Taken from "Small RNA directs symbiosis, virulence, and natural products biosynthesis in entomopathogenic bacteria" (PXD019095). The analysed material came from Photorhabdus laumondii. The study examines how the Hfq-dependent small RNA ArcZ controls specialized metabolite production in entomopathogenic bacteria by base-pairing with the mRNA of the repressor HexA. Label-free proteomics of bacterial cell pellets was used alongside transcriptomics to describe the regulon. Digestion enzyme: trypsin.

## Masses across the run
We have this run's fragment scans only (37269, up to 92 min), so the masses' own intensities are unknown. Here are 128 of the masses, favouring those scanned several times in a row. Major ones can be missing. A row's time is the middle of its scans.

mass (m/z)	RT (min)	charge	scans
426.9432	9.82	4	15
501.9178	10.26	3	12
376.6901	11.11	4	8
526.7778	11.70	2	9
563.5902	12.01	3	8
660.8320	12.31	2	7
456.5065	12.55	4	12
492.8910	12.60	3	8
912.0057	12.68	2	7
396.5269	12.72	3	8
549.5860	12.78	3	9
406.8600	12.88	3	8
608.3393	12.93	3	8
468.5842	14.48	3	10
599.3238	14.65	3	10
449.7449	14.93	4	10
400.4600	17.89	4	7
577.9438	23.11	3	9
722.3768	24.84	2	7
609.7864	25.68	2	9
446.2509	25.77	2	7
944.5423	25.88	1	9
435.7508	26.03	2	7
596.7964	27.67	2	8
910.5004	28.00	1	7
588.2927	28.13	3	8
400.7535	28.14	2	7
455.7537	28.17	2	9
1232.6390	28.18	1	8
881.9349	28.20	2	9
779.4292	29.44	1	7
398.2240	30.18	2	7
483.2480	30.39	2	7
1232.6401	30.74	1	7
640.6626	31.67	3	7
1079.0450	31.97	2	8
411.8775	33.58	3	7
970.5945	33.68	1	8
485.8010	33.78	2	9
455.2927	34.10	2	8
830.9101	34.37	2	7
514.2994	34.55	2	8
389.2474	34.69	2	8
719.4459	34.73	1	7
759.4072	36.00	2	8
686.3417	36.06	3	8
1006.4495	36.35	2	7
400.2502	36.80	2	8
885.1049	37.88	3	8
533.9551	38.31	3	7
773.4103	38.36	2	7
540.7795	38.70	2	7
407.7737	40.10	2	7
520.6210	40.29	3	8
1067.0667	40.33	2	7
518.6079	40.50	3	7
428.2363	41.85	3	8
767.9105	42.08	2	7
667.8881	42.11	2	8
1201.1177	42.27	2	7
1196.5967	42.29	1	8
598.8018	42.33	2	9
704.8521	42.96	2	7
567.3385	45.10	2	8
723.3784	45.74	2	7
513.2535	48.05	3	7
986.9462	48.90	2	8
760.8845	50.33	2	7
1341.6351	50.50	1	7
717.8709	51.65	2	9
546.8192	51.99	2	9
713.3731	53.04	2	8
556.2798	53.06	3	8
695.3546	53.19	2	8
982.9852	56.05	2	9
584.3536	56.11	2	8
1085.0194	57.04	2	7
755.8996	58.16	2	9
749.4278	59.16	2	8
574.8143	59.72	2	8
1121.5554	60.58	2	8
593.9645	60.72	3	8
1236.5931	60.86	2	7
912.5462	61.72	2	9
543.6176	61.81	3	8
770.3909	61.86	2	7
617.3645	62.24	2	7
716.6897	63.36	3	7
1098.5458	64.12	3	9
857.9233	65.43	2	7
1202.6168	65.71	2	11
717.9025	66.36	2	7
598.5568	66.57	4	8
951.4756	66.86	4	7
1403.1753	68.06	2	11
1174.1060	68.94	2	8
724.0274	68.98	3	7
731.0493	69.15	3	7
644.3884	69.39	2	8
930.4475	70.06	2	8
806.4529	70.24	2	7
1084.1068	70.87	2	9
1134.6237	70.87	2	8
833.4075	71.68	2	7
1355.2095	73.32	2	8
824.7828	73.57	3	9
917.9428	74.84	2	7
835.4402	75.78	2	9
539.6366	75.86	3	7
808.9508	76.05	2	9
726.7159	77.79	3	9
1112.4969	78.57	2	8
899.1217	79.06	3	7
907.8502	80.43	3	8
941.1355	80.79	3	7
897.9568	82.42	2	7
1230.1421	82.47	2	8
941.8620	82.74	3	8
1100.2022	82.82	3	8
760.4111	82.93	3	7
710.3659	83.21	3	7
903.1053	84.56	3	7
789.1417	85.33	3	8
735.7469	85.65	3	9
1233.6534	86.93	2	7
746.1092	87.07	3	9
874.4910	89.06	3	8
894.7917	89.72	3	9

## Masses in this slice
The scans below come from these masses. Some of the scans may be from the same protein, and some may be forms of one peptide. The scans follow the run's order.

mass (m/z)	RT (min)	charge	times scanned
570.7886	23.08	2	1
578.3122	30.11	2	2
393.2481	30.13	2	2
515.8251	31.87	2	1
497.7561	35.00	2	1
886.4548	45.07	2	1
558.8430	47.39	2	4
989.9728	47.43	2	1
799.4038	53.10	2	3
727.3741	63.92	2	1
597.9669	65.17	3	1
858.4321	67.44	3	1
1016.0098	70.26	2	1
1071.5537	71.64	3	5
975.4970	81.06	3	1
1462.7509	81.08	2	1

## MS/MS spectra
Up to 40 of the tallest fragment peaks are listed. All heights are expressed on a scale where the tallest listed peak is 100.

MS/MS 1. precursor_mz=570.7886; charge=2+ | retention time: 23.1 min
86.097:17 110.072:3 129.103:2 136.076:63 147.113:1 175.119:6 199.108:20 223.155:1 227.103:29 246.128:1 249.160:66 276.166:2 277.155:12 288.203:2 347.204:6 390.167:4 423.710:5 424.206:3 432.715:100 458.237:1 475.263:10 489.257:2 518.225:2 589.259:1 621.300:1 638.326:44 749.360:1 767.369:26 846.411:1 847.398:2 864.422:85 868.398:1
Peak labels: 175.119 -> y1 +R | 276.166 -> y2 +T | 347.204 -> y3 +A | 475.263 -> y4 +Q | 638.326 -> y5 +Y | 767.369 -> y6 +E | 864.422 -> y7 +P | 432.715 -> y7++ | 489.257 -> y8++ +L | 277.155 -> b2 +YL | 458.237 -> y4-NH3 | 621.300 -> y5-NH3 | 749.360 -> y6-H2O | 846.411 -> y7-H2O | 423.710 -> y7-H2O++ | 424.206 -> y7-NH3++ | 847.398 -> b7-H2O | 249.160 -> a2 | 199.108 -> int. PE-CO | 227.103 -> int. PE | 390.167 -> int. PEY | 518.225 -> int. PEYQ | 589.259 -> int. PEYQA | 86.097 -> imm(L/I) | 136.076 -> imm(Y)
Rank 1: YLPEYQATR
Probability correct: 99%
Lower-ranked matches: nothing close

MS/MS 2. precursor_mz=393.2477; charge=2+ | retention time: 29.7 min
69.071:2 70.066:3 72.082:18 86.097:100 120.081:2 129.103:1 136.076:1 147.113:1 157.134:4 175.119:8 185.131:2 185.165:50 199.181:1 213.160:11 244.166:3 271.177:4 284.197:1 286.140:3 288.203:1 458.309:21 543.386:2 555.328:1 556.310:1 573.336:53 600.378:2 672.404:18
Peak labels: 175.119 -> y1 +R | 288.203 -> y2 +I | 458.309 -> y4 +GL | 573.336 -> y5 +D | 672.404 -> y6 +V | 213.160 -> b2 +IV | 271.177 -> y2-NH3 | 555.328 -> y5-H2O | 556.310 -> y5-NH3 | 185.165 -> a2 | 284.197 -> int. GLI | 286.140 -> int. DGL | 72.082 -> imm(V) | 86.097 -> imm(L/I)
Rank 1: IVDGLIR
Probability correct: 99%
Lower-ranked matches: nothing close

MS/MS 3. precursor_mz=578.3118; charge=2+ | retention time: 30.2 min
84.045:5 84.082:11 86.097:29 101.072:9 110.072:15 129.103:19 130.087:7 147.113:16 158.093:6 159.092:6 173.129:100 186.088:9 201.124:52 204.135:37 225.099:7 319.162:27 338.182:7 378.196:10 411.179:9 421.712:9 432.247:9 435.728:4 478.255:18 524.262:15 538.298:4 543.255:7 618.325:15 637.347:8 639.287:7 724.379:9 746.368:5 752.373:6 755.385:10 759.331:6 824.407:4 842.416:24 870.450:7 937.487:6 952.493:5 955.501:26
Peak labels: none
Rank 1: not identified

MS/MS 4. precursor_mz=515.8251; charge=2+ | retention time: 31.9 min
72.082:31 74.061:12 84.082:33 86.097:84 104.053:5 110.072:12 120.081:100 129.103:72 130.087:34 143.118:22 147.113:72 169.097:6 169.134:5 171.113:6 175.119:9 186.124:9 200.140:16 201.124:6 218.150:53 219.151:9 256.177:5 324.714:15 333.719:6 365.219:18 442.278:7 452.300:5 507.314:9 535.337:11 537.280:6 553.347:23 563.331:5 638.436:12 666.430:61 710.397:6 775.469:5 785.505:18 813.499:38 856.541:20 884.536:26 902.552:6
Peak labels: 147.113 -> y1 +K | 218.150 -> y2 +A | 365.219 -> y3 +F | 775.469 -> y7 | 256.177 -> b2 +RV | 452.300 -> b4 +PV | 553.347 -> b5 +T | 666.430 -> b6 +L | 333.719 -> b6++ | 813.499 -> b7 +F | 884.536 -> b8 +A | 129.103 -> y1-H2O | 130.087 -> y1-NH3 | 200.140 -> y2-H2O | 201.124 -> y2-NH3 | 535.337 -> b5-H2O | 324.714 -> b6-H2O++ | 638.436 -> a6 | 785.505 -> a7 | 856.541 -> a8 | 507.314 -> precursor-NH3++ | 72.082 -> imm(V) | 74.061 -> imm(T) | 84.082 -> imm(K-NH3) | 86.097 -> imm(L/I) | 120.081 -> imm(F) | 219.151 -> y2 iso1
Rank 1: RVPVTLFAK
Probability correct: 99%
Lower-ranked matches: nothing close

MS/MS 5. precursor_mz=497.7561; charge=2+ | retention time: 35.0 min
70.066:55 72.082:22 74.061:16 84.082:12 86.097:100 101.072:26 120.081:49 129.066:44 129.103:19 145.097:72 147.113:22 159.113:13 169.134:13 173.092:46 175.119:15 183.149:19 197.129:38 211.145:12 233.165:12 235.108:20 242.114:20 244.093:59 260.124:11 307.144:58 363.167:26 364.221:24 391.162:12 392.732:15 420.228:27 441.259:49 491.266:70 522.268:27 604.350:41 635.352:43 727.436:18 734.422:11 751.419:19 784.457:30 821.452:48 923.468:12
Peak labels: 147.113 -> y1 +K | 307.144 -> y2 +C[Carbamidomethyl] | 420.228 -> y3 +L | 491.266 -> y4 +A | 604.350 -> y5 +I | 751.419 -> y6 +F | 923.468 -> y8 +GD | 129.066 -> b2 +AG | 244.093 -> b3 +D | 391.162 -> b4 +F | 129.103 -> y1-H2O | 101.072 -> a2 | 363.167 -> a4 | 84.082 -> imm(K-NH3) | 86.097 -> imm(L/I) | 120.081 -> imm(F)
Rank 1: AGDFIALC[Carbamidomethyl]K
Probability correct: 99%
Lower-ranked matches: nothing close
Probable second peptide in the scan: TASVLAFER, 2+, precursor 497.27. Ions: 173.092 -> b2 | 175.119 -> y1 | 260.124 -> b3 | 522.268 -> y4 | 635.352 -> y5 | 734.422 -> y6 | 821.452 -> y7

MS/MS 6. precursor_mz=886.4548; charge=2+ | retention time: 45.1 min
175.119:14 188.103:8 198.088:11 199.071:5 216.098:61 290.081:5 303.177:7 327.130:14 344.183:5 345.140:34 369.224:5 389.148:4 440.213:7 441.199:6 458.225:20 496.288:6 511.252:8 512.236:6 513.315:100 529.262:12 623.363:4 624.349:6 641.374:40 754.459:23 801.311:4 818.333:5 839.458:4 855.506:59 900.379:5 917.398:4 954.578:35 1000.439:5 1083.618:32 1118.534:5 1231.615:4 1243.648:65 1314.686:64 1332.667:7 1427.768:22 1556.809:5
Peak labels: 175.119 -> y1 +R | 303.177 -> y2 +Q | 513.315 -> y4 +PL | 641.374 -> y5 +Q | 754.459 -> y6 +L | 855.506 -> y7 +T | 954.578 -> y8 +V | 1083.618 -> y9 +E | 1243.648 -> y10 +C[Carbamidomethyl] | 1314.686 -> y11 +A | 1427.768 -> y12 +L | 1556.809 -> y13 +E | 216.098 -> b2 +NT | 345.140 -> b3 +E | 458.225 -> b4 +L | 529.262 -> b5 +A | 818.333 -> b7 +C[Carbamidomethyl]E | 917.398 -> b8 +V | 496.288 -> y4-NH3 | 624.349 -> y5-NH3 | 198.088 -> b2-H2O | 199.071 -> b2-NH3 | 327.130 -> b3-H2O | 440.213 -> b4-H2O | 441.199 -> b4-NH3 | 511.252 -> b5-H2O | 512.236 -> b5-NH3 | 801.311 -> b7-NH3 | 900.379 -> b8-NH3 | 1000.439 -> b9-H2O | 188.103 -> a2 | 290.081 -> int. C[Carbamidomethyl]E | 344.183 -> int. TEL | 389.148 -> int. C[Carbamidomethyl]EV
Rank 1: NTELAC[Carbamidomethyl]EVTLQPLQR
Probability correct: 99%
Lower-ranked matches: nothing close

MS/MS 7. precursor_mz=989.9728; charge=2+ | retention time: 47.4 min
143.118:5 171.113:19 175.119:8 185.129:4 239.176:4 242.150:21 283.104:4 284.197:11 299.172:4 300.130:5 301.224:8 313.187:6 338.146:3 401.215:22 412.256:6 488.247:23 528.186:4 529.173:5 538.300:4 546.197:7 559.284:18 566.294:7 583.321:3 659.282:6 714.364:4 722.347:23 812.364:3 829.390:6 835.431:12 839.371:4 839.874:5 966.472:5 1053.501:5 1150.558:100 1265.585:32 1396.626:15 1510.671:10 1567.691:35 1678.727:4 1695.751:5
Peak labels: 175.119 -> y1 +R | 401.215 -> y3 +PE | 488.247 -> y4 +S | 559.284 -> y5 +A | 722.347 -> y6 +Y | 835.431 -> y7 +L | 966.472 -> y8 +M | 1053.501 -> y9 +S | 1150.558 -> y10 +P | 1265.585 -> y11 +D | 1396.626 -> y12 +M | 1510.671 -> y13 +N | 1567.691 -> y14 +G | 1695.751 -> y15 +Q | 171.113 -> b2 +VA | 284.197 -> b3 +L | 412.256 -> b4 +Q | 583.321 -> b6 +GN | 714.364 -> b7 +M | 829.390 -> b8 +D | 1678.727 -> y15-NH3 | 839.371 -> y15-H2O++ | 566.294 -> b6-NH3 | 812.364 -> b8-NH3 | 143.118 -> a2 | 185.129 -> int. AL | 242.150 -> int. LQ | 299.172 -> int. LQG | 300.130 -> int. QGN | 313.187 -> int. ALQ | 839.874 -> y15-H2O++ iso1
Rank 1: VALQGNMDPSMLYASPER
Probability correct: 99%
Lower-ranked matches: nothing close

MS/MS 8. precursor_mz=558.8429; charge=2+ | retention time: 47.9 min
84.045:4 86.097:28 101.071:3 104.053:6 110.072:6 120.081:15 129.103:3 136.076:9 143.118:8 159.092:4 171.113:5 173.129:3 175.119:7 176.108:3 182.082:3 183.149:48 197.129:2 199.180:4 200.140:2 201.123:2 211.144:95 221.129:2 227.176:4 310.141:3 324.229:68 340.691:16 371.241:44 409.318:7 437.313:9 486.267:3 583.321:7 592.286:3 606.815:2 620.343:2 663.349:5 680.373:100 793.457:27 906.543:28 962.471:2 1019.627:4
Peak labels: none
Rank 1: no peptide assigned

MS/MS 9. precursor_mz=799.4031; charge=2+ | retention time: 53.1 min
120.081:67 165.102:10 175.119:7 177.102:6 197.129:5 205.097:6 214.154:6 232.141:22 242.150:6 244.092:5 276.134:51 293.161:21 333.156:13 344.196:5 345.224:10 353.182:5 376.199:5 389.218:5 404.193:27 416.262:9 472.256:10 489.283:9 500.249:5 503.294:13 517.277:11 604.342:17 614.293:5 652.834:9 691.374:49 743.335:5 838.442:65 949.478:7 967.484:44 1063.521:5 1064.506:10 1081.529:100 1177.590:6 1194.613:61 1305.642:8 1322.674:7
Peak labels: none
Rank 1: no reliable match

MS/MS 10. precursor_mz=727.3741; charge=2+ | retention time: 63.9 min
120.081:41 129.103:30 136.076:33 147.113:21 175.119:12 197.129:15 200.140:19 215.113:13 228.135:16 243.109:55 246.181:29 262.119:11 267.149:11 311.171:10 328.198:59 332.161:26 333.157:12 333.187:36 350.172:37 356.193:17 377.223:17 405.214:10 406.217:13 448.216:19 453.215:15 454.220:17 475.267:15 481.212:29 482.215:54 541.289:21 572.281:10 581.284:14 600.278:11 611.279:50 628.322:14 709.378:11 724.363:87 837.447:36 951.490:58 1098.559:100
Peak labels: 175.119 -> y1 +R | 333.187 -> y3 +TG | 448.216 -> y4 +D | 611.279 -> y5 +Y | 724.363 -> y6 +I | 837.447 -> y7 +I | 951.490 -> y8 +N | 1098.559 -> y9 +F | 243.109 -> b4 | 356.193 -> b5 +I | 215.113 -> y2-NH3 | 600.278 -> b7-NH3 | 328.198 -> a5 | 200.140 -> int. NI-CO | 228.135 -> int. NI | 262.119 -> int. FN | 120.081 -> imm(F) | 136.076 -> imm(Y)
Rank 1: GAGGIFNIIYDTGR
Probability correct: 99%
Lower-ranked matches: nothing close

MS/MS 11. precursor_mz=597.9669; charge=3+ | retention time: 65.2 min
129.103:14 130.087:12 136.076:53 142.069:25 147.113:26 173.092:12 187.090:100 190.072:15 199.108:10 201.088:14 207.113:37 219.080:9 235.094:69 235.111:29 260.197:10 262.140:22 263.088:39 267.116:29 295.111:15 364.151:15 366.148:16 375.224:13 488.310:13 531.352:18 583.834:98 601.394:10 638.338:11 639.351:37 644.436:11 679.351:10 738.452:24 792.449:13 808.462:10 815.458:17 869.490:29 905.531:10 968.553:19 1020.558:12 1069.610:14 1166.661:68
Peak labels: 147.113 -> y1 +K | 262.140 -> y2 +D | 375.224 -> y3 +L | 488.310 -> y4 +L | 601.394 -> y5 +L | 738.452 -> y6 +H | 869.490 -> y7 +M | 968.553 -> y8 +V | 1069.610 -> y9 +T | 1166.661 -> y10 +P | 583.834 -> y10++ | 263.088 -> b2 +MM | 129.103 -> y1-H2O | 130.087 -> y1-NH3 | 639.351 -> y11-H2O++ | 235.094 -> a2 | 173.092 -> int. AE-CO | 199.108 -> int. PT | 201.088 -> int. AE | 207.113 -> int. YA-CO | 235.111 -> int. YA | 267.116 -> int. MY-CO | 295.111 -> int. MY | 364.151 -> int. YAE | 366.148 -> int. MYA | 679.351 -> int. PTVMHL | 136.076 -> imm(Y)
Rank 1: MMYAEPTVMHLLLDK
Probability correct: 99%
Lower-ranked matches: nothing close

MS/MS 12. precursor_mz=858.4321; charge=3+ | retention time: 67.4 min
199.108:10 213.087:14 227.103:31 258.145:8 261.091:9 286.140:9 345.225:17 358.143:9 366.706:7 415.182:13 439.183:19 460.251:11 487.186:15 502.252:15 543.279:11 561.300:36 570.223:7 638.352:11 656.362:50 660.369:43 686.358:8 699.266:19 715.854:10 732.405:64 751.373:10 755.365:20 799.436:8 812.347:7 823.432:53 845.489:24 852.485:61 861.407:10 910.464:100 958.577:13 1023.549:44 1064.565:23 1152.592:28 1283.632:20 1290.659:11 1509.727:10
Peak labels: 345.225 -> y3 +AVR | 460.251 -> y4 +D | 561.300 -> y5 +T | 660.369 -> y6 +V | 823.432 -> y7 +Y | 910.464 -> y8 +S | 1023.549 -> y9 +L | 1152.592 -> y10 +E | 1283.632 -> y11 +M | 1509.727 -> y13 +PE | 755.365 -> y13++ | 861.407 -> y15++ +PD | 286.140 -> b3 +ADV | 415.182 -> b4 +E | 543.279 -> b5 +K | 656.362 -> b6 +L | 852.485 -> b8 +PV | 1064.565 -> b10 +PD | 1290.659 -> b12 +PE | 638.352 -> b6-H2O | 258.145 -> a3 | 199.108 -> int. PE-CO | 213.087 -> int. PD | 227.103 -> int. PE | 261.091 -> int. EM | 358.143 -> int. PEM | 439.183 -> int. PDPE | 487.186 -> int. PEME | 570.223 -> int. PDPEM | 699.266 -> int. PDPEME
Rank 1: ADVEKLPVPDPEMELSYVTDAVR
Probability correct: 99%
Lower-ranked matches: nothing close

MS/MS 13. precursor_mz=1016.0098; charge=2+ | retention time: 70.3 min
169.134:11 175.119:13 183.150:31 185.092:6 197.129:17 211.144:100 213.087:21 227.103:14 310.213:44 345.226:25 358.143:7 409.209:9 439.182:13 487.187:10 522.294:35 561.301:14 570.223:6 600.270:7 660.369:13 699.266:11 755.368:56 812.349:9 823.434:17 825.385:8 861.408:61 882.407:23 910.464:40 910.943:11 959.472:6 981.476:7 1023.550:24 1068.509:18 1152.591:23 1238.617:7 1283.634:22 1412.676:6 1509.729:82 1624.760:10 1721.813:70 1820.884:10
Compared with scan 12, this peptide measures about 542.27 Da lighter. Shared peaks include that scan's y7, y8, y9, y10, y11, y13, y13++ and y15++. Moved by the same mass: that scan's b8 to 310.213 (b3 here), b10 to 522.294 (b5 here).
Peak labels: 175.119 -> y1 +R | 345.226 -> y3 +AV | 561.301 -> y5 +TD | 660.369 -> y6 +V | 823.434 -> y7 +Y | 910.464 -> y8 +S | 1023.550 -> y9 +L | 1152.591 -> y10 +E | 1283.634 -> y11 +M | 1412.676 -> y12 +E | 1509.729 -> y13 +P | 755.368 -> y13++ | 1624.760 -> y14 +D | 1721.813 -> y15 +P | 861.408 -> y15++ | 1820.884 -> y16 +V | 910.943 -> y16++ | 959.472 -> y17++ +P | 211.144 -> b2 +LP | 310.213 -> b3 +V | 522.294 -> b5 +PD | 183.150 -> a2 | 169.134 -> int. PV-CO | 185.092 -> int. PD-CO | 197.129 -> int. PV | 213.087 -> int. PD | 227.103 -> int. PE | 358.143 -> int. PEM | 409.209 -> int. PVPD | 439.182 -> int. PDPE | 487.187 -> int. PEME | 570.223 -> int. PDPEM | 600.270 -> int. PEMEL | 699.266 -> int. PDPEME
Rank 1: LPVPDPEMELSYVTDAVR
Probability correct: 99%
Lower-ranked matches: nothing close

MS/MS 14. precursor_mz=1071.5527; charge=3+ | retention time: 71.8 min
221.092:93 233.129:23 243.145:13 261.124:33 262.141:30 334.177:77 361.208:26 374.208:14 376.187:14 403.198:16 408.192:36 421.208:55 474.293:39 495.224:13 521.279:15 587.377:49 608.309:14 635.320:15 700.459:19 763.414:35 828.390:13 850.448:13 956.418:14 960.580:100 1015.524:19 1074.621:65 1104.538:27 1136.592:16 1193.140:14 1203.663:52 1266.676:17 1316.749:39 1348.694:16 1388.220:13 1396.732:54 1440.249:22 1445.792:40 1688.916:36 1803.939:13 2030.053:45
Peak labels: none
Rank 1: none found

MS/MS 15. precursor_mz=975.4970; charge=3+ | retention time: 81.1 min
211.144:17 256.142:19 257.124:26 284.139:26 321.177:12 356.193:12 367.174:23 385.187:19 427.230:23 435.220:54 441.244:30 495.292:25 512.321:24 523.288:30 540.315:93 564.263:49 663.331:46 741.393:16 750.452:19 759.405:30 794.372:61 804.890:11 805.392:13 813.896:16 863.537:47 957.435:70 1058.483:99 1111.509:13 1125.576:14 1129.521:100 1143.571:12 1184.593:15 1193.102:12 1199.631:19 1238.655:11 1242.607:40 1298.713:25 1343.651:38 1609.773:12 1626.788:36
Peak labels: 321.177 -> y3 +SSK | 435.220 -> y5 +GG | 564.263 -> y6 +E | 663.331 -> y7 +V | 794.372 -> y8 +M | 957.435 -> y9 +Y | 1058.483 -> y10 +T | 1129.521 -> y11 +A | 1242.607 -> y12 +L | 1343.651 -> y13 +T | 1626.788 -> y15 +PW | 813.896 -> y15++ | 1193.102 -> y23++ | 441.244 -> b5 | 540.315 -> b6 +V | 750.452 -> b8 +PL | 863.537 -> b9 +I | 1298.713 -> b14 | 1111.509 -> y11-H2O | 1609.773 -> y15-NH3 | 804.890 -> y15-H2O++ | 523.288 -> b6-NH3 | 512.321 -> a6 | 211.144 -> int. PL | 256.142 -> int. PW-CO | 257.124 -> int. AGQ | 284.139 -> int. PW | 356.193 -> int. AGQV | 367.174 -> int. PWT-H2O | 385.187 -> int. PWT | 805.392 -> y15-H2O++ iso1
Rank 1: ALAGQVPLIGFSGSPWTLATYMVEGGSSK
Probability correct: 99%
Lower-ranked matches: nothing close

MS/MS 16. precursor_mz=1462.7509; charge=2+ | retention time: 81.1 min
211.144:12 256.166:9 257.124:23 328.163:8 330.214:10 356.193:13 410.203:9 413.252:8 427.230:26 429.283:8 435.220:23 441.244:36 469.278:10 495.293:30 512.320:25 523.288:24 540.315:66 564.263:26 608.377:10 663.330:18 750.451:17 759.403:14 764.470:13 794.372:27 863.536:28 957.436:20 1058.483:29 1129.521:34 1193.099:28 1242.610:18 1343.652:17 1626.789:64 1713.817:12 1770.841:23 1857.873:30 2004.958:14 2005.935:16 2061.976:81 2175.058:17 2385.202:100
The same neutral mass as scan 15, at another charge and at about the same time. Shared peaks include scan 15's y8, y9, y10, y11, y12, y13, y15 and y23++.
Peak labels: 435.220 -> y5 | 564.263 -> y6 +E | 663.330 -> y7 +V | 794.372 -> y8 +M | 957.436 -> y9 +Y | 1058.483 -> y10 +T | 1129.521 -> y11 +A | 1242.610 -> y12 +L | 1343.652 -> y13 +T | 1626.789 -> y15 +PW | 1713.817 -> y16 +S | 1770.841 -> y17 +G | 1857.873 -> y18 +S | 2061.976 -> y20 +GF | 2175.058 -> y21 +I | 2385.202 -> y23 +PL | 1193.099 -> y23++ | 256.166 -> b3 +ALA | 441.244 -> b5 +GQ | 540.315 -> b6 +V | 750.451 -> b8 +PL | 863.536 -> b9 +I | 523.288 -> b6-NH3 | 413.252 -> a5 | 512.320 -> a6 | 211.144 -> int. PL | 257.124 -> int. AGQ | 356.193 -> int. AGQV
Rank 1: ALAGQVPLIGFSGSPWTLATYMVEGGSSK
Probability correct: 99%
Lower-ranked matches: nothing close

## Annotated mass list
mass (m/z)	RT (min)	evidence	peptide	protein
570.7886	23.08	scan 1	YLPEYQATR	hemE
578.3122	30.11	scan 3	unlabelled	-
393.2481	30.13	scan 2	IVDGLIR	hemE
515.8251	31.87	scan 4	RVPVTLFAK	hemE
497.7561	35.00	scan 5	AGDFIALC[Carbamidomethyl]K	hemE
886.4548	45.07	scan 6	NTELAC[Carbamidomethyl]EVTLQPLQR	hemE
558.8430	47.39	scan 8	unlabelled	-
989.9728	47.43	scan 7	VALQGNMDPSMLYASPER	hemE
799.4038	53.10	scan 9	unlabelled	-
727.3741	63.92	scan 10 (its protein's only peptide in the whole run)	GAGGIFNIIYDTGR	Phage tail protein (A0A6L9JM81) (rests on one peptide)
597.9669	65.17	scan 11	MMYAEPTVMHLLLDK	hemE
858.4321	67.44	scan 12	ADVEKLPVPDPEMELSYVTDAVR	hemE
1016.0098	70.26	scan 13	LPVPDPEMELSYVTDAVR	hemE
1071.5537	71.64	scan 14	unlabelled	-
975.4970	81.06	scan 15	ALAGQVPLIGFSGSPWTLATYMVEGGSSK	hemE
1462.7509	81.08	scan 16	ALAGQVPLIGFSGSPWTLATYMVEGGSSK	hemE

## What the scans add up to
- Scans 1, 2, 4, 5, 6, 7, 11, 12, 13, 15 and 16: 10 peptides of Uroporphyrinogen decarboxylase (hemE, Q7N960). These scans cover residues 32-40, 43-66, 107-129, 134-162, 170-184, 230-236, 242-250 and 286-303 of its 354 residues.